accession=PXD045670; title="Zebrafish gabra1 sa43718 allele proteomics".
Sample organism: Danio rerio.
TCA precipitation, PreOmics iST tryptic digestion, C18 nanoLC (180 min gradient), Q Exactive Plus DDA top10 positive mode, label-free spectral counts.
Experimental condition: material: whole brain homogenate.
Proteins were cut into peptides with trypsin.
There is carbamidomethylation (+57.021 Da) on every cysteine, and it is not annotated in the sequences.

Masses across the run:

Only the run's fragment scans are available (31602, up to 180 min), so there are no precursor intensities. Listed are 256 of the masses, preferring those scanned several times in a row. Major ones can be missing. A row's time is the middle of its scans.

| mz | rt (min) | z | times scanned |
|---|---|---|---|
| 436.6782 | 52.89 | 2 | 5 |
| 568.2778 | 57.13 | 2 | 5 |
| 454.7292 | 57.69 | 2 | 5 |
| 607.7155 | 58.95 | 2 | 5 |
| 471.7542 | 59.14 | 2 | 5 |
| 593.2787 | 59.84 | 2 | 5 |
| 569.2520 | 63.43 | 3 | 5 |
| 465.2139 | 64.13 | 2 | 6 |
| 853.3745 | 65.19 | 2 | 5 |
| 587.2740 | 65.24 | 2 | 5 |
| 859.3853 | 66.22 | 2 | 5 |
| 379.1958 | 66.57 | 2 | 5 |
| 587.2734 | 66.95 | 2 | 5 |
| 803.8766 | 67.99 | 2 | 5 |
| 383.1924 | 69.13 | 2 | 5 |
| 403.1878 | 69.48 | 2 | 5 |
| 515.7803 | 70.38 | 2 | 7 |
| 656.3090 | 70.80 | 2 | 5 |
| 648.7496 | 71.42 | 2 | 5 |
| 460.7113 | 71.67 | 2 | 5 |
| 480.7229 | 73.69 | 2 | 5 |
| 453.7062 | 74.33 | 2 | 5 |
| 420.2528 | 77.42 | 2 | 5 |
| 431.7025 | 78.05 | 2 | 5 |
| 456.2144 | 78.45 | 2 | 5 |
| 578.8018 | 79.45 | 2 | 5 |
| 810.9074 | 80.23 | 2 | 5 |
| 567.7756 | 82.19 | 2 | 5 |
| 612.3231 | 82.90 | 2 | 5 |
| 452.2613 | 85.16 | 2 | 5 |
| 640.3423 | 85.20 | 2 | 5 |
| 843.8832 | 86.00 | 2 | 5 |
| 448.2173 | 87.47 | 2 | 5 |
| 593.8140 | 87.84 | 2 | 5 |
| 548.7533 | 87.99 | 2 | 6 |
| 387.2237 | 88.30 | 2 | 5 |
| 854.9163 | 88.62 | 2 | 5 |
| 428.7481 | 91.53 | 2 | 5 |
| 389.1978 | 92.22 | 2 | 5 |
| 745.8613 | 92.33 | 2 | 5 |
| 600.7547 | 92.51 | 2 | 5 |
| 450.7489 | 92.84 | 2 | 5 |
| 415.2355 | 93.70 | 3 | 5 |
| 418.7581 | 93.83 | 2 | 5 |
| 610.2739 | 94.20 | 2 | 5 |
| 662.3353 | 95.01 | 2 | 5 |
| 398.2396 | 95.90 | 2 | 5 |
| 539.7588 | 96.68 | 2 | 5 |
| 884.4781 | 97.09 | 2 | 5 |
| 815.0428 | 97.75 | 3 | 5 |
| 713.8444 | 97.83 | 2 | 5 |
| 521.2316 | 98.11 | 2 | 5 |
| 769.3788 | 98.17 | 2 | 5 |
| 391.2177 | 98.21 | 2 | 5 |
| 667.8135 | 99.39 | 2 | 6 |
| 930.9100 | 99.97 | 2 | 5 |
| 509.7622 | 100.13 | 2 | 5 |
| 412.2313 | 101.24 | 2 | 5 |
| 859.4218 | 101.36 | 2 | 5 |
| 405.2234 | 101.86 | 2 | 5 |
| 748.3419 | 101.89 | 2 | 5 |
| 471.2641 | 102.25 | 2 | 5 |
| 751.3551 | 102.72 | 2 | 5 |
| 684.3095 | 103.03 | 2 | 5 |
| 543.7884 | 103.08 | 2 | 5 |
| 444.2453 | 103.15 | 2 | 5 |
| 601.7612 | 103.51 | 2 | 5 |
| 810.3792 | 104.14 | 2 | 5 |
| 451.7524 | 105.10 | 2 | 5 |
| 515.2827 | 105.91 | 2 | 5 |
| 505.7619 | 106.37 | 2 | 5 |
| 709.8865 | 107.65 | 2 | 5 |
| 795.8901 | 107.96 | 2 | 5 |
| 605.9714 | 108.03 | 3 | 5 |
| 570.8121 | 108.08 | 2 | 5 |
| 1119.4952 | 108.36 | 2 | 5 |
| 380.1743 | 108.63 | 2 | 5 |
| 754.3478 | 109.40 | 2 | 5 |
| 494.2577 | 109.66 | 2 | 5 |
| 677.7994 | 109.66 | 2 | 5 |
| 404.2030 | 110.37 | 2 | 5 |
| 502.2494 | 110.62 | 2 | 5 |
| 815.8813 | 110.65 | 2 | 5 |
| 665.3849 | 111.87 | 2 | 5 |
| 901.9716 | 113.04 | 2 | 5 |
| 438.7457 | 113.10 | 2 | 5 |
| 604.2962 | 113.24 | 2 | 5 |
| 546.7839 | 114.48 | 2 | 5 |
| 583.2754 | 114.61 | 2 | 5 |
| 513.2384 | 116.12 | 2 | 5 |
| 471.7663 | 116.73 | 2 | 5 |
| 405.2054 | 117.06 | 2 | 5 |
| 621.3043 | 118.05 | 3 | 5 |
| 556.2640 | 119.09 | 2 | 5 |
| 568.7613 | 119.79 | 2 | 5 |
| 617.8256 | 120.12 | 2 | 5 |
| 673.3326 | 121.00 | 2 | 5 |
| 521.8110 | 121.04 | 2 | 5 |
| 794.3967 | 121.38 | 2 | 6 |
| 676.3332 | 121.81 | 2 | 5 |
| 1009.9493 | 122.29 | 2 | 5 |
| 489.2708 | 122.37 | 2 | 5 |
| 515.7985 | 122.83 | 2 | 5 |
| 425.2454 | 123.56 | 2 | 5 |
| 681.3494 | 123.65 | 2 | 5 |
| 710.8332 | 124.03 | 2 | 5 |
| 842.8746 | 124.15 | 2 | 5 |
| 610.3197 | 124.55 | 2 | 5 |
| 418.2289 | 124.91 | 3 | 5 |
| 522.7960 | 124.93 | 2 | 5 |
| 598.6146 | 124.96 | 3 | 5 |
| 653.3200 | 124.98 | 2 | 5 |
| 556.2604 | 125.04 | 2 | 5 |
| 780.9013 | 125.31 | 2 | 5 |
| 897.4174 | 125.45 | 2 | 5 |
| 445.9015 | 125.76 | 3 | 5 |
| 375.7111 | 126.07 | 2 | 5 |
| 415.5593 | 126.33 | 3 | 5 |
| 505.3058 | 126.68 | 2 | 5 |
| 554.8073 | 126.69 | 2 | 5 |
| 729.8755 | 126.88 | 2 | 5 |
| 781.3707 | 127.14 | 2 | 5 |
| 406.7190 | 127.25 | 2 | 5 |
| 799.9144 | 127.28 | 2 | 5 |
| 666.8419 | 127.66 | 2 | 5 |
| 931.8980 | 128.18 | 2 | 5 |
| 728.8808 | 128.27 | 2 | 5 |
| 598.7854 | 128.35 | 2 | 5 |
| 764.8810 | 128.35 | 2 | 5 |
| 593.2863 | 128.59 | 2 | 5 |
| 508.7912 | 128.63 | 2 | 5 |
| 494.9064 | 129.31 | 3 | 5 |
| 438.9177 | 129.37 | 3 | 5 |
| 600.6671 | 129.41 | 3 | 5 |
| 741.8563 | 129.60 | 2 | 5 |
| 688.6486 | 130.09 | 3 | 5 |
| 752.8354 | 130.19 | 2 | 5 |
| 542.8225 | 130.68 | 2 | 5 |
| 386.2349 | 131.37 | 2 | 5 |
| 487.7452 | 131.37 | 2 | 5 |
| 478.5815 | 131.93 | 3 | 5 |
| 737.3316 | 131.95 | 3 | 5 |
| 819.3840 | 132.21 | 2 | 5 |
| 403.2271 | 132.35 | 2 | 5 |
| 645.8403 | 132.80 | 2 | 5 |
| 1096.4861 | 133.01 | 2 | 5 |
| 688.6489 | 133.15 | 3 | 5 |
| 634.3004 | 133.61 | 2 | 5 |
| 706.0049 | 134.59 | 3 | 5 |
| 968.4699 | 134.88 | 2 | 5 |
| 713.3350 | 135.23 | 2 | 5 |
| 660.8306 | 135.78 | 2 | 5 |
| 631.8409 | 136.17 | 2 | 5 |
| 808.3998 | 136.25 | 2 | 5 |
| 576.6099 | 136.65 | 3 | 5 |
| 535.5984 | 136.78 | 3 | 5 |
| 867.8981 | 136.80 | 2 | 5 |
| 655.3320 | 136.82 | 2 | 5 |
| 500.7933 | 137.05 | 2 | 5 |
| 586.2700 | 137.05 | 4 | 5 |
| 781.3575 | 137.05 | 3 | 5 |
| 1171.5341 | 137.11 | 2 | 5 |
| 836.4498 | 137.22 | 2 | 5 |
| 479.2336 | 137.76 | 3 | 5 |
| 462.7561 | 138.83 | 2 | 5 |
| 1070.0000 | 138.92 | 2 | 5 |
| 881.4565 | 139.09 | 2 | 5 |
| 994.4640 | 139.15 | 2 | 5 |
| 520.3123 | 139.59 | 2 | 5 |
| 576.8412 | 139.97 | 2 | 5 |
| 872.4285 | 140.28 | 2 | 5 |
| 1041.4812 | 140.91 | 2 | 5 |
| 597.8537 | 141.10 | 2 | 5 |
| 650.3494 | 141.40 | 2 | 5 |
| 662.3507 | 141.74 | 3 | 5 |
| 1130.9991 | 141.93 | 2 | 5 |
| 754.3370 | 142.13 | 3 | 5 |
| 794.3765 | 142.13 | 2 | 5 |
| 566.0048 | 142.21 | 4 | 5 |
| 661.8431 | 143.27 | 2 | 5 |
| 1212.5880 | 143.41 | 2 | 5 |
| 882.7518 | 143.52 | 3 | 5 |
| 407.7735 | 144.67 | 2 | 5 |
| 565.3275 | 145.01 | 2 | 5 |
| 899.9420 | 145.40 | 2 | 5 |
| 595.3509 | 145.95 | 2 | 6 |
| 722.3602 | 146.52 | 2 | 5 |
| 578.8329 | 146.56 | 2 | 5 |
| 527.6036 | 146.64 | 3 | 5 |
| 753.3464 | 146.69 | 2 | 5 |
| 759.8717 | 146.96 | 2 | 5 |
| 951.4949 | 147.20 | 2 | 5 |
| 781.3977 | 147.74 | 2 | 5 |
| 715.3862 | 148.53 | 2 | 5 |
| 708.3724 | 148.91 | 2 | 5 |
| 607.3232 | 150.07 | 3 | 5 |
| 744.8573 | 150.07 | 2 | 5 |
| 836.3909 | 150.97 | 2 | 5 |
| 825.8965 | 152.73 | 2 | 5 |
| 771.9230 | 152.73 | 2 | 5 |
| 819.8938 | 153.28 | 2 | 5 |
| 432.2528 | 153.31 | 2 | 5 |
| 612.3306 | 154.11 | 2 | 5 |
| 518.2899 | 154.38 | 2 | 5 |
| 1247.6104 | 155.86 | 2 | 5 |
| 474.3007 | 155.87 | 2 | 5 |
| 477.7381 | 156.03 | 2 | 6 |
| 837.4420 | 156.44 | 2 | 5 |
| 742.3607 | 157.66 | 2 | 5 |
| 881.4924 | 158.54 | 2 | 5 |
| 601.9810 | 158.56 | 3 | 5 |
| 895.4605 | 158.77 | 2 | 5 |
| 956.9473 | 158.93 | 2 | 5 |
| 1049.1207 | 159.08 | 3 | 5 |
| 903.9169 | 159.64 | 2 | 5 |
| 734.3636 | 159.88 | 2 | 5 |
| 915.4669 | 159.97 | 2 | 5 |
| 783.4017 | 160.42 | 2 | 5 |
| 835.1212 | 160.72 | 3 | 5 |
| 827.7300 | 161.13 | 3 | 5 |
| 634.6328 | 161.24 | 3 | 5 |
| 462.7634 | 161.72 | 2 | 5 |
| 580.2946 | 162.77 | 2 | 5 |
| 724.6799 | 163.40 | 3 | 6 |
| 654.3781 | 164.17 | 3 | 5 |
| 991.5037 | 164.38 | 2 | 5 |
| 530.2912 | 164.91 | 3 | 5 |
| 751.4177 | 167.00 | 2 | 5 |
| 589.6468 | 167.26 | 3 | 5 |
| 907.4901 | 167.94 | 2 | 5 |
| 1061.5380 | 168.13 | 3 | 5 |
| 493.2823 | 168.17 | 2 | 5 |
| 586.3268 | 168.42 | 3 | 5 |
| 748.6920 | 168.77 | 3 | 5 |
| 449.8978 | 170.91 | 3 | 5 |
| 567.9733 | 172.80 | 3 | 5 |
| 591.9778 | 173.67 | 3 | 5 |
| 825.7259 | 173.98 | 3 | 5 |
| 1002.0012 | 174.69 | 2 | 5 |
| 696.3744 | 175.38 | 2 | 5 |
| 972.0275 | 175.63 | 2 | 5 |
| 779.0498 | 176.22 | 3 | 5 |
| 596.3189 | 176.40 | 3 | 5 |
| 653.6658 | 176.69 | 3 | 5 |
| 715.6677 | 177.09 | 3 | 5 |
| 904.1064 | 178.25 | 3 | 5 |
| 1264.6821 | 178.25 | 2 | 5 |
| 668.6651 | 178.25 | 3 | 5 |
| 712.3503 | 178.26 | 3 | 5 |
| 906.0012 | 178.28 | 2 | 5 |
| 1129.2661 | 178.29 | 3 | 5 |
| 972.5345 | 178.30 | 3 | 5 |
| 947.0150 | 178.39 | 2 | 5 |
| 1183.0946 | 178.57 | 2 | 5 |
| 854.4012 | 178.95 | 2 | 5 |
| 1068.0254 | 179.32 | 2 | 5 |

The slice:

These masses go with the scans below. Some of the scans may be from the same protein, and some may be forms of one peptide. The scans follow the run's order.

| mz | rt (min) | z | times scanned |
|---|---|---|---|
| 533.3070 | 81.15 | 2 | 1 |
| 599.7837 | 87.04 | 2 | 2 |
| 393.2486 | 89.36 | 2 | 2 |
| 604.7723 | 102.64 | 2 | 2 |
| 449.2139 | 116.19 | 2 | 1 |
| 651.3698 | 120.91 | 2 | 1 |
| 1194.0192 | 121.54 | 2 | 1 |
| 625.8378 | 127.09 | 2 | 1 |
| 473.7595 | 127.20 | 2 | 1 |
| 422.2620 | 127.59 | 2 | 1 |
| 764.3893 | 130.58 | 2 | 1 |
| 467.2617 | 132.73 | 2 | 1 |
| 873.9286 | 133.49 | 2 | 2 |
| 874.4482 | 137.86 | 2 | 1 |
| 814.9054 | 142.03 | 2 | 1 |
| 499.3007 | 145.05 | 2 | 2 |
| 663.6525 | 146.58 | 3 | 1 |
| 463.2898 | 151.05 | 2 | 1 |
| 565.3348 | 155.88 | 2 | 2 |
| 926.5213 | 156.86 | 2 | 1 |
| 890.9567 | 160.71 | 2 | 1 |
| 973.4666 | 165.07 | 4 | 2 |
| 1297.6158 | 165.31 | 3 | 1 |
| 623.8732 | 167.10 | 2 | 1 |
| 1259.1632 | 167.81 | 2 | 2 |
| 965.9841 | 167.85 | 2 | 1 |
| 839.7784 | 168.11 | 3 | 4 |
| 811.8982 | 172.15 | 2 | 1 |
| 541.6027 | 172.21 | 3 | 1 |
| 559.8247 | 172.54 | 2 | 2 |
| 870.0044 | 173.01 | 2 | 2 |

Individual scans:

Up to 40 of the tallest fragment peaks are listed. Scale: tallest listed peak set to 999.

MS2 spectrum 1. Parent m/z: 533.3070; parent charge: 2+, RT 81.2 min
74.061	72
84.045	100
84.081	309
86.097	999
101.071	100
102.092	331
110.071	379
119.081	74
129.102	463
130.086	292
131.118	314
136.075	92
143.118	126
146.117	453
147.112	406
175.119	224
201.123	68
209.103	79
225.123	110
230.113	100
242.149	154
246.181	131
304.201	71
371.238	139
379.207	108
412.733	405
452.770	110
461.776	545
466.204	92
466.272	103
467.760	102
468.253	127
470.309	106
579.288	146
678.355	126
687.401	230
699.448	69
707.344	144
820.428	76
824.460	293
Fragment annotation:
y1: 147.112
y2: 246.181
y6: 687.401
y7: 824.460
y7^2+: 412.733
b2: 242.149
b3: 379.207
b6: 707.344
b7: 820.428
y1-18: 129.102
y1-17: 130.086
y8-18^2+: 467.760
y8-17^2+: 468.253
b2-17: 225.123
HA internal: 209.103
HAQE internal: 466.204
imm. E-18: 84.045
imm. K-17: 84.081
imm. L/I: 86.097
imm. Q: 101.071
imm. H: 110.071
Best candidate: LQHAQELVK
ID confidence: 0.99

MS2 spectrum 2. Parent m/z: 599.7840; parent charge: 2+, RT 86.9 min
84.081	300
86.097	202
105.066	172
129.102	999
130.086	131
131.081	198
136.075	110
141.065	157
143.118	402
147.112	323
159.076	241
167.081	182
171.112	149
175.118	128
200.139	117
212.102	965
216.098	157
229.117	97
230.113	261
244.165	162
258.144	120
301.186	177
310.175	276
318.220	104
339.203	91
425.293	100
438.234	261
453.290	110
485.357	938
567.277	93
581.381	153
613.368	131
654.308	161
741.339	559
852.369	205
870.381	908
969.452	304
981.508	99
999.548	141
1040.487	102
Fragment annotation:
y1: 147.112
y2: 310.175
y4: 438.234
y5: 567.277
y6: 654.308
y7: 741.339
y8: 870.381
y9: 969.452
y10: 1040.487
b2: 159.076
b3: 230.113
y1-18: 129.102
y1-17: 130.086
y8-18: 852.369
b2-18: 141.065
b3-18: 212.102
a2: 131.081
AV-28 internal: 143.118
AV internal: 171.112
VE internal: 229.117
SAV internal: 258.144
imm. K-17: 84.081
imm. Y: 136.075
Best candidate: ASAVESSEGAYK
ID confidence: 0.99

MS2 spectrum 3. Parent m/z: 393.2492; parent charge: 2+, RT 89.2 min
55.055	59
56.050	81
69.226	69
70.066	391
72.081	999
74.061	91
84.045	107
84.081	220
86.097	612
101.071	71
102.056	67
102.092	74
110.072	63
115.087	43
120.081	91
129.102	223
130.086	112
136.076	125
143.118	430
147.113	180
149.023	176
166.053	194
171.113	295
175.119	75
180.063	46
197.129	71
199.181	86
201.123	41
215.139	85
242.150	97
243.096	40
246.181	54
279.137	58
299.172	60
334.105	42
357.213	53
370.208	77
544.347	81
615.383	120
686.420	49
Fragment annotation:
y1: 147.113
y2: 246.181
y5: 544.347
y6: 615.383
y7: 686.420
b2: 171.113
b3: 242.150
b4: 299.172
y1-18: 129.102
y1-17: 130.086
y3-17: 357.213
a2: 143.118
AGLQ internal: 370.208
imm. V: 72.081
imm. Q-17: 84.045
imm. K-17: 84.081
imm. L/I: 86.097
imm. Q: 101.071
Best candidate: VAAGLQVK
ID confidence: 0.99

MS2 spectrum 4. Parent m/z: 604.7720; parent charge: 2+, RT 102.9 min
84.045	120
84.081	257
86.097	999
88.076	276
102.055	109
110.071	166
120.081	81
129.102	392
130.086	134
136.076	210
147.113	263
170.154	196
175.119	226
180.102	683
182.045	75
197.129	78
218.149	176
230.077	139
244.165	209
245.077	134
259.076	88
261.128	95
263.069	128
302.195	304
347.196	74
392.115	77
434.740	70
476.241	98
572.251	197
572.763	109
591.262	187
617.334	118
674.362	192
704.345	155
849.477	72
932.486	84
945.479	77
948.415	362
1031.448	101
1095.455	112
Fragment annotation:
y1: 147.113
y2: 218.149
y3: 347.196
y4: 476.241
y5: 591.262
y6: 704.345
y8: 948.415
y9: 1095.455
b2: 261.128
y1-18: 129.102
y1-17: 130.086
y9-64: 1031.448
b2-64: 197.129
M(ox)DE internal: 392.115
imm. E-18: 84.045
imm. K-17: 84.081
imm. L/I: 86.097
imm. E: 102.055
Best candidate: IM(ox)DEIDEEAK
ID confidence: 0.99

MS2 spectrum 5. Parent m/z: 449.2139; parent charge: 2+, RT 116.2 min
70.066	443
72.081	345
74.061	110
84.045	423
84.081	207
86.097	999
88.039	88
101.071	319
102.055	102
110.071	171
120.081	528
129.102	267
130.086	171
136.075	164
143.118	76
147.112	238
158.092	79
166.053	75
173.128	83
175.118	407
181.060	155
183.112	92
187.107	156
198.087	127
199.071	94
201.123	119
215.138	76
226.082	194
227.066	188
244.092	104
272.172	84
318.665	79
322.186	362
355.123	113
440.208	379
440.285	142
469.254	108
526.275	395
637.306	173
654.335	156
Fragment annotation:
y1: 175.118
y2: 322.186
y3: 469.254
y4: 526.275
y5: 654.335
b2: 244.092
y1-17: 158.092
y5-17: 637.306
b2-18: 226.082
b2-17: 227.066
b3-17: 355.123
a1: 101.071
precursor-18^2+: 440.208
imm. Q-17: 84.045
imm. D: 88.039
imm. F: 120.081
Best candidate: QDQGFFR
ID confidence: 0.99

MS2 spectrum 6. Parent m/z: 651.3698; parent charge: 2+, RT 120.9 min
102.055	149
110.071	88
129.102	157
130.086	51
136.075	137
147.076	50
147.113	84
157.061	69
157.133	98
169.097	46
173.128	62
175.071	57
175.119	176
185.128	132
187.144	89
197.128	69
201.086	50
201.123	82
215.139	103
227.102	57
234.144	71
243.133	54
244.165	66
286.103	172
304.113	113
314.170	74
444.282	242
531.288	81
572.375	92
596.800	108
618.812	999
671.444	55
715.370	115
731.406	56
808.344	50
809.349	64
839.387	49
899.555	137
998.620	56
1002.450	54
Fragment annotation:
y1: 147.113
y2: 234.144
y4: 444.282
y5: 572.375
y6: 671.444
y8: 899.555
y9: 998.620
b2: 175.071
b3: 304.113
y1-18: 129.102
y1-17: 130.086
b2-18: 157.061
b3-18: 286.103
a2: 147.076
imm. E: 102.055
Best candidate: SSEVDLVKPLSK
ID confidence: 0.99

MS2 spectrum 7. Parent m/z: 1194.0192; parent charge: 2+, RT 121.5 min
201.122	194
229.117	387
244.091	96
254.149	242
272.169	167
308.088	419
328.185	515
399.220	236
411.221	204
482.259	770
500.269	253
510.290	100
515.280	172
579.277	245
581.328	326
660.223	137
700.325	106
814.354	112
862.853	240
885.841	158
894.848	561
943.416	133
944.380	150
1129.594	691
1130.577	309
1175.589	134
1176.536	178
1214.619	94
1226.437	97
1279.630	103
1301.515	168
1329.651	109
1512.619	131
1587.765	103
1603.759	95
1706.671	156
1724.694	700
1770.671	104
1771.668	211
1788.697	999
Fragment annotation:
y6: 700.325
y7: 814.354
y8: 943.416
y12: 1301.515
y16: 1788.697
y16^2+: 894.848
y17^2+: 944.380
b2: 229.117
b3: 328.185
b4: 399.220
b5: 500.269
y14-64: 1512.619
y16-64: 1724.694
y16-18: 1770.671
y16-17: 1771.668
y16-64^2+: 862.853
y16-18^2+: 885.841
b5-18: 482.259
b6-18: 581.328
a2: 201.122
EN internal: 244.091
PDM(ox)QGD internal: 660.223
Best candidate: DLVATVPDM(ox)QGDGEENHTEGEK
ID confidence: 0.90

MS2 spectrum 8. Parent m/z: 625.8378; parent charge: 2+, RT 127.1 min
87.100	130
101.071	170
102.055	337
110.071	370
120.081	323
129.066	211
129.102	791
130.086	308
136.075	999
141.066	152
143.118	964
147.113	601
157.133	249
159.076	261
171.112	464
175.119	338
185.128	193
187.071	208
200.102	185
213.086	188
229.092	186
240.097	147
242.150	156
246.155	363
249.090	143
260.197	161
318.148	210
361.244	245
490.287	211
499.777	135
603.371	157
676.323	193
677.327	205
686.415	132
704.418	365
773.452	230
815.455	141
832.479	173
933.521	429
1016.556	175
Fragment annotation:
y1: 147.113
y2: 260.197
y3: 361.244
y4: 490.287
y5: 603.371
y6: 704.418
y7: 832.479
y8: 933.521
b2: 171.112
b3: 318.148
y1-18: 129.102
y1-17: 130.086
y7-17: 815.455
y9-64: 1016.556
a2: 143.118
imm. Q: 101.071
imm. E: 102.055
Best candidate: GIM(ox)TQTLETIK
ID confidence: 0.99

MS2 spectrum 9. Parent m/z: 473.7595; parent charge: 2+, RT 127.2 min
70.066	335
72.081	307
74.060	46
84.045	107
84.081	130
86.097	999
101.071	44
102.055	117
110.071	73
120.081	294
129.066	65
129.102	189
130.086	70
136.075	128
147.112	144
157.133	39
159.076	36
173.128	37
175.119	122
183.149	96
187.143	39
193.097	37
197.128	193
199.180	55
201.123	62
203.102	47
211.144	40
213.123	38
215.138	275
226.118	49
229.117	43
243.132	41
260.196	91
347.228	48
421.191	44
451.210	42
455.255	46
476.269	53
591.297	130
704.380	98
Fragment annotation:
y1: 147.112
y2: 260.196
y3: 347.228
y4: 476.269
y5: 591.297
y6: 704.380
b2: 243.132
y1-18: 129.102
y1-17: 130.086
a1: 102.055
a2: 215.138
SL-28 internal: 173.128
SL internal: 201.123
LD internal: 229.117
imm. E-18: 84.045
imm. K-17: 84.081
imm. L/I: 86.097
Best candidate: EILDESLK
ID confidence: 0.99

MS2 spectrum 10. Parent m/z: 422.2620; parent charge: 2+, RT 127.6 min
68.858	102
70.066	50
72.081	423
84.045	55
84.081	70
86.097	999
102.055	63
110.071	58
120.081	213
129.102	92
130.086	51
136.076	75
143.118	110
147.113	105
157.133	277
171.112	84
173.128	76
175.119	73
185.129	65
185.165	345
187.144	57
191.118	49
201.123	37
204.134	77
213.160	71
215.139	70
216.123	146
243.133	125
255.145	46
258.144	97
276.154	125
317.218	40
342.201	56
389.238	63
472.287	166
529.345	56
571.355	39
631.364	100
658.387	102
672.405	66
Fragment annotation:
y1: 147.113
y2: 276.154
y3: 389.238
y5: 631.364
b2: 213.160
b3: 342.201
y1-18: 129.102
y1-17: 130.086
y2-18: 258.144
a2: 185.165
EL-28 internal: 215.139
EL internal: 243.133
imm. V: 72.081
imm. E-18: 84.045
imm. K-17: 84.081
imm. L/I: 86.097
imm. E: 102.055
Best candidate: LVELIEK
ID confidence: 0.95

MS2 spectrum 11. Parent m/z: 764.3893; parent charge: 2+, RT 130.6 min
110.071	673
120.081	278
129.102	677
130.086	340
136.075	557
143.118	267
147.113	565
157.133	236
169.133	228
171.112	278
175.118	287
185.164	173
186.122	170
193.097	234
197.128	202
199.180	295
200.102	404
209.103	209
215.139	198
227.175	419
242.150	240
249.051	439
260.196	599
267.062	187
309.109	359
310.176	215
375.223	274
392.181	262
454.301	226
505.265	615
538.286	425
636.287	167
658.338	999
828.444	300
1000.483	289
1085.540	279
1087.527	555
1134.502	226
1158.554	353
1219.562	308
Fragment annotation:
y1: 147.113
y6: 658.338
y8: 828.444
y10: 1000.483
y11: 1087.527
y12: 1158.554
b2: 171.112
b3: 242.150
y1-18: 129.102
y1-17: 130.086
a2: 143.118
Best candidate: GLAQASGDGLPVDEAK
ID confidence: 0.99

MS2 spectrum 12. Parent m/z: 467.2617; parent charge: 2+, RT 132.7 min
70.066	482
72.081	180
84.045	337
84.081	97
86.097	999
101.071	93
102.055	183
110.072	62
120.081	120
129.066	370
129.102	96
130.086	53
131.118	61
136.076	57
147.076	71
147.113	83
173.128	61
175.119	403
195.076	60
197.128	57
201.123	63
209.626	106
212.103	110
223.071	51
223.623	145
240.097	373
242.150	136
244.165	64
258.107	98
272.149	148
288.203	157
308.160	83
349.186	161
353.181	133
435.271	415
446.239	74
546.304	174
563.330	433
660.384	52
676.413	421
Fragment annotation:
y1: 175.119
y2: 288.203
y3: 435.271
y4: 563.330
y5: 676.413
b2: 258.107
y4-17: 546.304
b2-18: 240.097
b3-18: 353.181
a1: 102.055
QL internal: 242.150
imm. E-18: 84.045
imm. L/I: 86.097
imm. Q: 101.071
imm. F: 120.081
Best candidate: EQLQFIR
ID confidence: 0.99

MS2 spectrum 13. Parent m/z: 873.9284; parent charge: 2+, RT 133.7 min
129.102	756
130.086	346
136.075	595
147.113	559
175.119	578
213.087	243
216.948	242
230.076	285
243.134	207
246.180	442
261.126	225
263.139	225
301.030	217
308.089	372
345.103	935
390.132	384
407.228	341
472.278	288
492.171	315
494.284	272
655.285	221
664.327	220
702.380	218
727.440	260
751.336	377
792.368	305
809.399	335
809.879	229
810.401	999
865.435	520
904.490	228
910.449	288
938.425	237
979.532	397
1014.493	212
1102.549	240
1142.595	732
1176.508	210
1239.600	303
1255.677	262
Fragment annotation:
y1: 147.113
y2: 246.180
y4: 472.278
y6: 727.440
y8: 979.532
y9: 1142.595
y10: 1255.677
b2: 230.076
b3: 345.103
b4: 492.171
b9: 1176.508
b12^2+: 751.336
y1-18: 129.102
y1-17: 130.086
b13-17^2+: 792.368
imm. Y: 136.075
Best candidate: DNDFIYHDRVPEVK
ID confidence: 0.99

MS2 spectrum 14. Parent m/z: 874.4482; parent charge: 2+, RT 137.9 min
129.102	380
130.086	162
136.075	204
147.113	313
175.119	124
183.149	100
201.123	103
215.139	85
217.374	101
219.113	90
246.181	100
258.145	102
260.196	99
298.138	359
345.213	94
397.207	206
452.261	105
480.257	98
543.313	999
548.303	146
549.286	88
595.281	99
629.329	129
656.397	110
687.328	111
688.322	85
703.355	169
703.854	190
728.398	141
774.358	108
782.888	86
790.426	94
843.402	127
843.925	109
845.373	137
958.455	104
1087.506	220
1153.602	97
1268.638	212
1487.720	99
Fragment annotation:
y1: 147.113
y2: 260.196
y5: 548.303
y7: 790.426
y8^2+: 452.261
y10: 1153.602
y11: 1268.638
y12^2+: 703.355
b5: 480.257
b6: 595.281
b8: 845.373
b9: 958.455
b10: 1087.506
y1-18: 129.102
y1-17: 130.086
imm. Y: 136.075
y12^2+ isotope: 703.854
Best candidate: LASAHDSYIEISSNIK
ID confidence: 0.99

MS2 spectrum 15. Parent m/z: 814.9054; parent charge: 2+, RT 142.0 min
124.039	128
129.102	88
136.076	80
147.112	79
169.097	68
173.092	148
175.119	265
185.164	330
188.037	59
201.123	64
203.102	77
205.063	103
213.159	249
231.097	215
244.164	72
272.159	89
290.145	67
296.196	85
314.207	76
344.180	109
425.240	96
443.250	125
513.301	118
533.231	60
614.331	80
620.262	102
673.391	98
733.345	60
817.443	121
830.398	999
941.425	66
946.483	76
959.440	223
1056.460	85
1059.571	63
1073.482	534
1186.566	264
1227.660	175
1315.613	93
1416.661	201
Fragment annotation:
y1: 175.119
y2: 290.145
y4: 533.231
y5: 620.262
y6: 733.345
y7: 830.398
y8: 959.440
y9: 1073.482
y10: 1186.566
y11: 1315.613
y12: 1416.661
b2: 213.159
b3: 314.207
b4: 443.250
y8-18: 941.425
y9-17: 1056.460
b3-18: 296.196
b4-18: 425.240
a2: 185.164
VT internal: 201.123
TE-28 internal: 203.102
TE internal: 231.097
TEL internal: 344.180
Best candidate: LVTELNEPLSNEDR
ID confidence: 0.90
Looks chimeric with: TAVEPALEGSPTAGSLK, charge 2, m/z 814.43; its peaks: y1 147.112, b2 173.092, b3 272.159, y7 673.391, y9 817.443, y10 946.483, y11 1059.571, y13 1227.660

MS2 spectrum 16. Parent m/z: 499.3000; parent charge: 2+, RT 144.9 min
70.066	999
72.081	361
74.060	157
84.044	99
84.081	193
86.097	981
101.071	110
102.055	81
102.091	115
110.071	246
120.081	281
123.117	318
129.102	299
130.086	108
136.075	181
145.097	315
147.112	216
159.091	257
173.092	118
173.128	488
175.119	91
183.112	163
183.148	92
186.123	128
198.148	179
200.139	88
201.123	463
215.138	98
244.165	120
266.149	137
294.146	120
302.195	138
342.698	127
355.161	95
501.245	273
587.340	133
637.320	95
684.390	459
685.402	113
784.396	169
Fragment annotation:
y1: 147.112
y5: 587.340
y6: 684.390
y6^2+: 342.698
b2: 201.123
y1-18: 129.102
y1-17: 130.086
b2-18: 183.112
a2: 173.128
IT internal: 215.138
imm. P: 70.066
imm. T: 74.060
imm. E-18: 84.044
imm. K-17: 84.081
imm. L/I: 86.097
imm. E: 102.055
Best candidate: SLLPPEITK
ID confidence: 0.80

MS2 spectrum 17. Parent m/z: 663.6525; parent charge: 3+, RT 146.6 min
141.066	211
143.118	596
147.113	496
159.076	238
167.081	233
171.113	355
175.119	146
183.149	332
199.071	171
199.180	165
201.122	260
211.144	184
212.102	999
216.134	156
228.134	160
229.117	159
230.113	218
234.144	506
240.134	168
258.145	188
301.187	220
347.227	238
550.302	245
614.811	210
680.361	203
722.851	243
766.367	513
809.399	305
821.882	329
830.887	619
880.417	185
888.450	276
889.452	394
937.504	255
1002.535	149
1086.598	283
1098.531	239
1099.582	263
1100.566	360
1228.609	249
Relative to scan 2, the neutral mass is about 790.38 Da heavier. The peaks in common include that scan's b2, b3 and y1. Shifted by that mass: scan 2's y2 to 1100.566 (y9 here), y4 to 1228.609 (y11 here).
Fragment annotation:
y1: 147.113
y2: 234.144
y3: 347.227
y6: 680.361
y7: 809.399
y8: 937.504
y9: 1100.566
y11: 1228.609
y11^2+: 614.811
y13^2+: 722.851
y14^2+: 766.367
y15^2+: 830.887
y16^2+: 880.417
b2: 159.076
b3: 230.113
y2-18: 216.134
b2-18: 141.066
b3-18: 212.102
AV-28 internal: 143.118
AV internal: 171.113
IS internal: 201.122
VE internal: 229.117
KE-18 internal: 240.134
KE internal: 258.145
Best candidate: ASAVESSEGAYKEAFDISK
ID confidence: 0.99

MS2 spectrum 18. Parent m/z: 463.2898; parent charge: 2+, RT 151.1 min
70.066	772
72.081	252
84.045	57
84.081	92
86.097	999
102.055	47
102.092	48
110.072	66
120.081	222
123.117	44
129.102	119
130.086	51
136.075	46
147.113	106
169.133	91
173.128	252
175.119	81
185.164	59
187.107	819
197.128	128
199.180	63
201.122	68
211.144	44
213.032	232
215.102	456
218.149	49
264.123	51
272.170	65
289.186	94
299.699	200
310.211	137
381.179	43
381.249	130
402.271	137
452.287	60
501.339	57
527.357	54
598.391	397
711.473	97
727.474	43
Fragment annotation:
y1: 147.113
y2: 218.149
y3: 289.186
y4: 402.271
y5: 501.339
y6: 598.391
y6^2+: 299.699
y7: 711.473
b2: 215.102
y1-18: 129.102
y1-17: 130.086
y2-17: 201.122
a2: 187.107
PV-28 internal: 169.133
PV internal: 197.128
LP internal: 211.144
VLP internal: 310.211
PVLA internal: 381.249
PVLAA internal: 452.287
imm. P: 70.066
imm. V: 72.081
imm. K-17: 84.081
imm. L/I: 86.097
Best candidate: DVLPVLAAK
ID confidence: 0.99

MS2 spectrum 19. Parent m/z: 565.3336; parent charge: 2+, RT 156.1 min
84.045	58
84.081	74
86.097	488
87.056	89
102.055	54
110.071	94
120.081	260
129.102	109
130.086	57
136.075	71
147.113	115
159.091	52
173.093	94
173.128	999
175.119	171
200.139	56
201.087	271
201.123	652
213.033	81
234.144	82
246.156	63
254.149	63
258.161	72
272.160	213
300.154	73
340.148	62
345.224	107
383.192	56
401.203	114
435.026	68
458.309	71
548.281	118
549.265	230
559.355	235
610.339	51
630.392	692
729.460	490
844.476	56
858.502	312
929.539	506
Fragment annotation:
y1: 175.119
y2: 246.156
y3: 345.224
y4: 458.309
y5: 559.355
y6: 630.392
y7: 729.460
y8: 858.502
y9: 929.539
b2: 201.123
b3: 272.160
b4: 401.203
b3-18: 254.149
b4-18: 383.192
a2: 173.128
AT internal: 173.093
AE internal: 201.087
AEV internal: 300.154
imm. E-18: 84.045
imm. L/I: 86.097
imm. E: 102.055
Best candidate: SLAEVATLVAR
ID confidence: 0.99

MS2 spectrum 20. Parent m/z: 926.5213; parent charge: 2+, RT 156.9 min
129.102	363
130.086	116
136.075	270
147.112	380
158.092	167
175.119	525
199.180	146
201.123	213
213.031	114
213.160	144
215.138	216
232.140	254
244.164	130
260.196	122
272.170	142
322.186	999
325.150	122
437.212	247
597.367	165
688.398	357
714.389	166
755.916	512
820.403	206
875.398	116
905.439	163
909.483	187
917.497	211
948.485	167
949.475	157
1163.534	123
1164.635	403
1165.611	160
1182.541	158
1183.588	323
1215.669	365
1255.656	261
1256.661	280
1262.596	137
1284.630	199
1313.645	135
Fragment annotation:
y1: 175.119
y2: 232.140
y6: 688.398
y11: 1255.656
y13^2+: 755.916
b2: 213.160
b5: 597.367
b10: 1164.635
y1-17: 158.092
y11 isotope: 1256.661
Best candidate: LVEVRPQINDLLTEGR
ID confidence: 0.90

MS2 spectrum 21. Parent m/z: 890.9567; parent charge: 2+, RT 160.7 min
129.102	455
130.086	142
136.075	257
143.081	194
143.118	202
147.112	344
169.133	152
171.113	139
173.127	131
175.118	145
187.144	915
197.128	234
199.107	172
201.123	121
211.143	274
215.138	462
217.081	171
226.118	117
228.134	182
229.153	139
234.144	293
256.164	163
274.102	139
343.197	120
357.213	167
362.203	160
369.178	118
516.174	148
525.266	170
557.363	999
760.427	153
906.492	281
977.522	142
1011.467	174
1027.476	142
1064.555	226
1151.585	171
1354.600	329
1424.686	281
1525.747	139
Fragment annotation:
y1: 147.112
y2: 234.144
y5: 557.363
y8: 906.492
y9: 977.522
y10: 1064.555
y11: 1151.585
y14: 1424.686
y15: 1525.747
b2: 143.081
b3: 256.164
b4: 357.213
y1-18: 129.102
y1-17: 130.086
TGD internal: 274.102
ALTG internal: 343.197
Best candidate: AALTGDTSSAFSDPLISK
ID confidence: 0.99

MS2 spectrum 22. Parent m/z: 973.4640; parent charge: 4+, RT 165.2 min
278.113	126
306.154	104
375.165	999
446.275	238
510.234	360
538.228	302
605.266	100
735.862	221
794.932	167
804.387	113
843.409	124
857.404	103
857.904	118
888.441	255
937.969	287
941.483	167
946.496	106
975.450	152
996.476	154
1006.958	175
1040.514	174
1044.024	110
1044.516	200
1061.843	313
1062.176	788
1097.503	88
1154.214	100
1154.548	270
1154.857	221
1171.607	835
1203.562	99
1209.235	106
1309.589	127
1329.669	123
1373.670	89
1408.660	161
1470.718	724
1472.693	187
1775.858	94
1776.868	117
Fragment annotation:
y3: 446.275
y8: 946.496
y10: 1171.607
y12: 1373.670
y13: 1470.718
y13^2+: 735.862
y14^2+: 804.387
y16: 1775.858
y16^2+: 888.441
y17^2+: 937.969
y19^2+: 1044.024
y27^3+: 996.476
y29^3+: 1061.843
y31^3+: 1154.214
y24-17^2+: 1309.589
YN internal: 278.113
PAH internal: 306.154
PYN internal: 375.165
PYNY internal: 538.228
PAHPSD internal: 605.266
y19^2+ isotope: 1044.516
y29^3+ isotope: 1062.176
y31^3+ isotope: 1154.548
y16 isotope: 1776.868
Best candidate: AVPYNYPVPVRDDGNM(ox)PDVPAHPSDPQGSNLEWLK
ID confidence: 0.90

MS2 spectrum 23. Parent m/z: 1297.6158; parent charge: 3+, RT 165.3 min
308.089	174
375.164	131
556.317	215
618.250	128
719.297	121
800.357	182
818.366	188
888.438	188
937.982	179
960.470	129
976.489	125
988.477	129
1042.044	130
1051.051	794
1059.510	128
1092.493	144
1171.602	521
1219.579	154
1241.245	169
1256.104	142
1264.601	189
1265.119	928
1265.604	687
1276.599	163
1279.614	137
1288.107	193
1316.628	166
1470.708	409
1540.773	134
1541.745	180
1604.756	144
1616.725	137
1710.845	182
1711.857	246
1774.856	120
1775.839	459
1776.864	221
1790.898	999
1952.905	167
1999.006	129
The same neutral mass as scan 22, at another charge and at about the same time. Recurring here: scan 22's y10, y13, y16, y16^2+ and y17^2+.
Fragment annotation:
y10: 1171.602
y13: 1470.708
y16: 1775.839
y16^2+: 888.438
y17^2+: 937.982
b18-64: 1952.905
Best candidate: AVPYNYPVPVRDDGNM(ox)PDVPAHPSDPQGSNLEWLK
ID confidence: 0.60
Looks chimeric with: YTEHSTVGLAQQWDQLDQLGM(ox)R, charge 2, m/z 1296.61; its peaks: b5 618.250, b6 719.297, b7 818.366, b10 1059.510, b14 1616.725

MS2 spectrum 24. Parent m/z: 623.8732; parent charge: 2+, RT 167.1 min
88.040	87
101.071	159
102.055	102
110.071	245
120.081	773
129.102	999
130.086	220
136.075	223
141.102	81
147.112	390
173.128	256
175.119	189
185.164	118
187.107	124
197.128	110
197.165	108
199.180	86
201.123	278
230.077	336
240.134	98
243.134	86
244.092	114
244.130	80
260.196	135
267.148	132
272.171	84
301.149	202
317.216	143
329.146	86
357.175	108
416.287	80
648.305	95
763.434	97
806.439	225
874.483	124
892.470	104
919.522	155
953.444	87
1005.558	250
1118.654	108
Fragment annotation:
y1: 147.112
y2: 260.196
y6: 763.434
y7: 892.470
y8: 1005.558
y1-18: 129.102
y1-17: 130.086
LDQ internal: 357.175
imm. D: 88.040
imm. Q: 101.071
imm. E: 102.055
imm. F: 120.081
Best candidate: KLLELDQFLK
ID confidence: 0.99

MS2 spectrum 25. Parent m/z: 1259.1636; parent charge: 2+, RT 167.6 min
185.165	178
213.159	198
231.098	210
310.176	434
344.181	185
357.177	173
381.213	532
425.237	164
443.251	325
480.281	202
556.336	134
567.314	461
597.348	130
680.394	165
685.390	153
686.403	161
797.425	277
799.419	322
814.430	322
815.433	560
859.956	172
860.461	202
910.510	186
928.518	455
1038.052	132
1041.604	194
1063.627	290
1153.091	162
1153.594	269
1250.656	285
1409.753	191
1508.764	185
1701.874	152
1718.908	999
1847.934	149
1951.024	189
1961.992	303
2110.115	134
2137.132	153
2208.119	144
Compared with scan 15, the neutral mass is about 888.52 Da heavier. Shared peaks include scan 15's b2 and b4. Shifted by that mass: scan 15's y1 to 1063.627 (y9 here), y5 to 1508.764 (y13 here), y7 to 1718.908 (y15 here), y8 to 1847.934 (y16 here), y9 to 1961.992 (y17 here).
Fragment annotation:
y2: 310.176
y3: 381.213
y4: 480.281
y5: 567.314
y6: 680.394
y9: 1063.627
y13: 1508.764
y15: 1718.908
y15^2+: 859.956
y16: 1847.934
y17: 1961.992
y18^2+: 1038.052
y20^2+: 1153.091
b2: 213.159
b4: 443.251
b5: 556.336
b7: 799.419
b17: 1951.024
b19: 2137.132
y15-17: 1701.874
b4-18: 425.237
a2: 185.165
precursor-17^2+: 1250.656
TE internal: 231.098
TEL internal: 344.181
ELN internal: 357.177
y15^2+ isotope: 860.461
y20^2+ isotope: 1153.594
Best candidate: LVTELNEPLSNEDRNLLSVAYK
ID confidence: 0.99

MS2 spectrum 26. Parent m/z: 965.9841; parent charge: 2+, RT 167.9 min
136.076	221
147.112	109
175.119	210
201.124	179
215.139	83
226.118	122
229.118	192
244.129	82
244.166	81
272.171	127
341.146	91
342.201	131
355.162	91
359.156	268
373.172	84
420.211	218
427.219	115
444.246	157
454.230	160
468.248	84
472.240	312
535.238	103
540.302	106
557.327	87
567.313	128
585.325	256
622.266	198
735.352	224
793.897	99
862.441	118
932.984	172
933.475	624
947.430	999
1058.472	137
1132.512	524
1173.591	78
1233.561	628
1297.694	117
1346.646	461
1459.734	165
Fragment annotation:
y1: 147.112
y4: 420.211
y5: 535.238
y6: 622.266
y7: 735.352
y9: 947.430
y11: 1132.512
y12: 1233.561
y13: 1346.646
y14: 1459.734
b3: 244.129
b4: 359.156
b5: 472.240
b6: 585.325
y10-17: 1058.472
b3-18: 226.118
b4-18: 341.146
b5-18: 454.230
b6-18: 567.313
a5: 444.246
a6: 557.327
LS internal: 201.124
LT internal: 215.139
DL internal: 229.118
DLL internal: 342.201
Best candidate: SGVDLLLTGQPDLSDSGEK
ID confidence: 0.99

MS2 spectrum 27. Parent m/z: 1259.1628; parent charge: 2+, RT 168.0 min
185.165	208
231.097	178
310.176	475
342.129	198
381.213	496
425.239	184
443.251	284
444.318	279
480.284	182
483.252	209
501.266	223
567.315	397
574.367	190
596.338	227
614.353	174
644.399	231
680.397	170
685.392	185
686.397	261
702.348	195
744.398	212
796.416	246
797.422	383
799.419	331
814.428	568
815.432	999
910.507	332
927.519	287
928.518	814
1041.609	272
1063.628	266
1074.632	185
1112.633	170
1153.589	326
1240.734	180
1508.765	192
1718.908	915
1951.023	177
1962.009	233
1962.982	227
The same precursor as scan 25 and at about the same time. The peaks in common include scan 25's y3, y4, y5, y6, y9, y13, y15 and y17.
Fragment annotation:
y2: 310.176
y3: 381.213
y4: 480.284
y5: 567.315
y6: 680.397
y9: 1063.628
y13: 1508.765
y15: 1718.908
y17: 1962.009
b4: 443.251
b7: 799.419
b17: 1951.023
b4-18: 425.239
a2: 185.165
Best candidate: LVTELNEPLSNEDRNLLSVAYK
ID confidence: 0.90

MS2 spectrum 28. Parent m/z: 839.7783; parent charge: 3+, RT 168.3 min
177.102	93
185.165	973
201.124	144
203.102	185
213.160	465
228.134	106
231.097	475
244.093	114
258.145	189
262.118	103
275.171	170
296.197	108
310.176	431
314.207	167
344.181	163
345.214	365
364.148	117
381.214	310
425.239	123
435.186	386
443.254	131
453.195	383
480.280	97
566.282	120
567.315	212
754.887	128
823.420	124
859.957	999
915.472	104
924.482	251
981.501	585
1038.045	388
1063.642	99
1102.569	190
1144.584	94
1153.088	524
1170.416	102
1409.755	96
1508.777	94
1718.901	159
The same neutral mass as scan 25, in a different charge state. Shared peaks include scan 25's y4, y5, y9, y13, y15, y15^2+, y18^2+ and y20^2+.
Fragment annotation:
y2: 310.176
y3: 381.214
y4: 480.280
y5: 567.315
y9: 1063.642
y13: 1508.777
y13^2+: 754.887
y15: 1718.901
y15^2+: 859.957
y16^2+: 924.482
y17^2+: 981.501
y18^2+: 1038.045
y19^2+: 1102.569
y20^2+: 1153.088
b2: 213.160
b3: 314.207
b4: 443.254
y16-18^2+: 915.472
y20-17^2+: 1144.584
b3-18: 296.197
b4-18: 425.239
a2: 185.165
VT internal: 201.124
TE-28 internal: 203.102
LN internal: 228.134
TE internal: 231.097
NE internal: 244.093
SVA internal: 258.145
TEL internal: 344.181
Best candidate: LVTELNEPLSNEDRNLLSVAYK
ID confidence: 0.99

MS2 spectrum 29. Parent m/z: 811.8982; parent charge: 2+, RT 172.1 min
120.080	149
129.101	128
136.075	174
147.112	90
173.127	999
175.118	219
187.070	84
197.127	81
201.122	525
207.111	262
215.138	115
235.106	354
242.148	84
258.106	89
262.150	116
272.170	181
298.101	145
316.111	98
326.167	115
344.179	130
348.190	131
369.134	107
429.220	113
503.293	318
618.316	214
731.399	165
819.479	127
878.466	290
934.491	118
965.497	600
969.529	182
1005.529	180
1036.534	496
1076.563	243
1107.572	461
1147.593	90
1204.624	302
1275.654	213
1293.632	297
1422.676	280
Fragment annotation:
y1: 175.118
y2: 262.150
y4: 503.293
y5: 618.316
y6: 731.399
y7: 878.466
y8: 965.497
y9: 1036.534
y10: 1107.572
y12: 1293.632
y13: 1422.676
b2: 201.122
a2: 173.127
EG internal: 187.070
SF-28 internal: 207.111
SF internal: 235.106
QI internal: 242.148
GEA internal: 258.106
EGE-18 internal: 298.101
EGE internal: 316.111
SFL internal: 348.190
imm. F: 120.080
Best candidate: TVEGEAASFLDQISR
ID confidence: 0.90

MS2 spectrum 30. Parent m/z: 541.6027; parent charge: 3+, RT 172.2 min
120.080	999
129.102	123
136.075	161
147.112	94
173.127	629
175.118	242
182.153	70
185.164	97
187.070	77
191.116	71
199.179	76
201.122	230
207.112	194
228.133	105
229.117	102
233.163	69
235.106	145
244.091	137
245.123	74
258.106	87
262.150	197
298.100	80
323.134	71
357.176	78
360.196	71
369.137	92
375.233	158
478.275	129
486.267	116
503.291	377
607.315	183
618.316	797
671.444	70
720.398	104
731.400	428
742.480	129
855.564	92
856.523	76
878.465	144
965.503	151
Same neutral mass as scan 29, in a different charge state and at about the same time. Recurring here: that scan's b2, y1, y2, y4, y5, y6, y7 and y8.
Fragment annotation:
y1: 175.118
y2: 262.150
y3: 375.233
y4: 503.291
y5: 618.316
y6: 731.400
y7: 878.465
y8: 965.503
b2: 201.122
y2-17: 245.123
y4-17: 486.267
a2: 173.127
EG internal: 187.070
SF-28 internal: 207.112
VE internal: 229.117
SF internal: 235.106
DQ internal: 244.091
GEA internal: 258.106
LDQ internal: 357.176
imm. F: 120.080
Best candidate: TVEGEAASFLDQISR
ID confidence: 0.90

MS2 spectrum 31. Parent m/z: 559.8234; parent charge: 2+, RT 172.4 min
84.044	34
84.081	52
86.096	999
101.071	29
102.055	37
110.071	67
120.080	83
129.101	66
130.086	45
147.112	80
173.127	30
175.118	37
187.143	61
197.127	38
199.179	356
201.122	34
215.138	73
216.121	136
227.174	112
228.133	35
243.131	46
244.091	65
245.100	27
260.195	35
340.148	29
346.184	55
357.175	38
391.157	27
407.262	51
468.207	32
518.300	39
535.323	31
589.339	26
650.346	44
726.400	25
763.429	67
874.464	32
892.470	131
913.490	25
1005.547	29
Against scan 24, this peptide measures about 128.10 Da lighter. The peaks in common include that scan's y1, y2, y6, y7 and y8.
Fragment annotation:
y1: 147.112
y2: 260.195
y3: 407.262
y4: 535.323
y5: 650.346
y6: 763.429
y7: 892.470
y8: 1005.547
b2: 227.174
y1-18: 129.101
y1-17: 130.086
y7-18: 874.464
a2: 199.179
LE-28 internal: 215.138
LE internal: 243.131
DQ internal: 244.091
LDQ internal: 357.175
DQF internal: 391.157
imm. E-18: 84.044
imm. K-17: 84.081
imm. L/I: 86.096
imm. Q: 101.071
imm. E: 102.055
imm. F: 120.080
Best candidate: LLELDQFLK
ID confidence: 0.90

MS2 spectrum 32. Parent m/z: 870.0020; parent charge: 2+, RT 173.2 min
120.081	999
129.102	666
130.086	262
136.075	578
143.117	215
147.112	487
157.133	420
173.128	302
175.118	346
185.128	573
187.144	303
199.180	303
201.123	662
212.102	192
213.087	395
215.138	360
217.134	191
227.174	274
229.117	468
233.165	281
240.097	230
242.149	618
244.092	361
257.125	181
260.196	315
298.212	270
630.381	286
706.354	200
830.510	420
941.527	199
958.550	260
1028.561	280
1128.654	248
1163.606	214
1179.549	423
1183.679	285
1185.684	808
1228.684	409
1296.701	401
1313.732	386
Fragment annotation:
y1: 147.112
y2: 260.196
y5: 630.381
y7: 830.510
y8: 958.550
y10: 1128.654
y11: 1185.684
y12: 1313.732
b2: 185.128
b3: 298.212
y1-18: 129.102
y1-17: 130.086
y8-17: 941.527
y12-17: 1296.701
a2: 157.133
Best candidate: ALIQQGGLQSIEQLIK
ID confidence: 0.90

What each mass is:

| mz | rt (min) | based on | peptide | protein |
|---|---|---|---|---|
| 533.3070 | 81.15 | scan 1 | LQHAQELVK | pdcd6ip |
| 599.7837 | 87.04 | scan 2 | ASAVESSEGAYK | ywhah |
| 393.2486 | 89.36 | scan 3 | VAAGLQVK | kpnb1 |
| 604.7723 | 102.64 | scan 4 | IM(ox)DEIDEEAK | coa3a |
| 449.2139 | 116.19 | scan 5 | QDQGFFR | nomo |
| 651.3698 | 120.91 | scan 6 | SSEVDLVKPLSK | pdcd6ip |
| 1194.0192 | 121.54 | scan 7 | DLVATVPDM(ox)QGDGEENHTEGEK | drap1 |
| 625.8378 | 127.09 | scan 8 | GIM(ox)TQTLETIK | mrps7 |
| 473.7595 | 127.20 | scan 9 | EILDESLK | pdcd6ip |
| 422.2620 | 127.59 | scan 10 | LVELIEK | psme3 |
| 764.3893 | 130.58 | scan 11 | GLAQASGDGLPVDEAK | nomo |
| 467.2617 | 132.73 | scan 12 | EQLQFIR | coa3a |
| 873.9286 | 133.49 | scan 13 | DNDFIYHDRVPEVK | pdcd6ip |
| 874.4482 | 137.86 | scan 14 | LASAHDSYIEISSNIK | pdcd6ip |
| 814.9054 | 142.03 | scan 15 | LVTELNEPLSNEDR | ywhah |
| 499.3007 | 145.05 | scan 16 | SLLPPEITK (uncertain) | ncstn, if the peptide is right |
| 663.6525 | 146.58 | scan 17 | ASAVESSEGAYKEAFDISK | ywhah |
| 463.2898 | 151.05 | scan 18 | DVLPVLAAK | pdcd6ip |
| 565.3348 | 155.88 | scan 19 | SLAEVATLVAR | ncstn |
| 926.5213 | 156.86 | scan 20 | LVEVRPQINDLLTEGR | kpnb1 |
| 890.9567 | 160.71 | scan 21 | AALTGDTSSAFSDPLISK | mrps7 |
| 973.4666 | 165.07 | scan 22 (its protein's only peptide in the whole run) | AVPYNYPVPVRDDGNM(ox)PDVPAHPSDPQGSNLEWLK | ndufa3 (rests on one peptide) |
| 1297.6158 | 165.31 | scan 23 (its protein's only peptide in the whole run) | AVPYNYPVPVRDDGNM(ox)PDVPAHPSDPQGSNLEWLK (uncertain) | ndufa3, if the peptide is right (rests on one peptide) |
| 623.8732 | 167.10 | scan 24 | KLLELDQFLK | psme3 |
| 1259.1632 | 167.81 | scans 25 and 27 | LVTELNEPLSNEDRNLLSVAYK | ywhah |
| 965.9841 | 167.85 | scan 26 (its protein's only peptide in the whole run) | SGVDLLLTGQPDLSDSGEK | Uncharacterized protein LOC790938 (A1A5Y9) (rests on one peptide) |
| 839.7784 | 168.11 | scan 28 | LVTELNEPLSNEDRNLLSVAYK | ywhah |
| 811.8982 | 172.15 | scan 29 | TVEGEAASFLDQISR | psme3 |
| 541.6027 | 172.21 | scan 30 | TVEGEAASFLDQISR | psme3 |
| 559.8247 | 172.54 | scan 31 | LLELDQFLK | psme3 |
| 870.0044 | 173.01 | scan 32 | ALIQQGGLQSIEQLIK | pdcd6ip |

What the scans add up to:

- Scans 1, 6, 9, 13, 14, 18 and 32: 7 peptides of Programmed cell death 6-interacting protein (pdcd6ip, A0A8M2B6D5). These scans cover residues 12-23, 242-250, 279-287, 316-329, 425-440, 451-458 and 658-673 of its 871 residues.
- Scans 2, 15, 17, 25, 27 and 28: 4 peptides of 14-3-3 protein eta (ywhah, Q7T3G2). These scans cover residues 29-50 and 144-162 of its 246 residues.
- Scans 3 and 20: 2 peptides of Importin subunit beta-1 (kpnb1, A0A0R4IMZ8). These scans cover residues 55-62 and 836-851 of its 876 residues.
- Scans 4 and 12: 2 peptides of Cytochrome c oxidase assembly factor 3 homolog, mitochondrial (coa3a, A8KB87). These scans cover residues 27-33 and 78-87 of its 96 residues.
- Scans 5 and 11: 2 peptides of BOS complex subunit NOMO1 (nomo, X1WEJ6). These scans cover residues 429-435 and 1182-1197 of its 1208 residues.
- Scans 8 and 21: 2 peptides of Small ribosomal subunit protein uS7m (mrps7, Q498Z6). These scans cover residues 62-79 and 95-105 of its 228 residues.
- Scans 10, 24, 29, 30 and 31: 4 peptides of Proteasome activator complex subunit 3 (psme3, Q7ZU20). These scans cover residues 37-46, 117-123 and 169-183 of its 256 residues.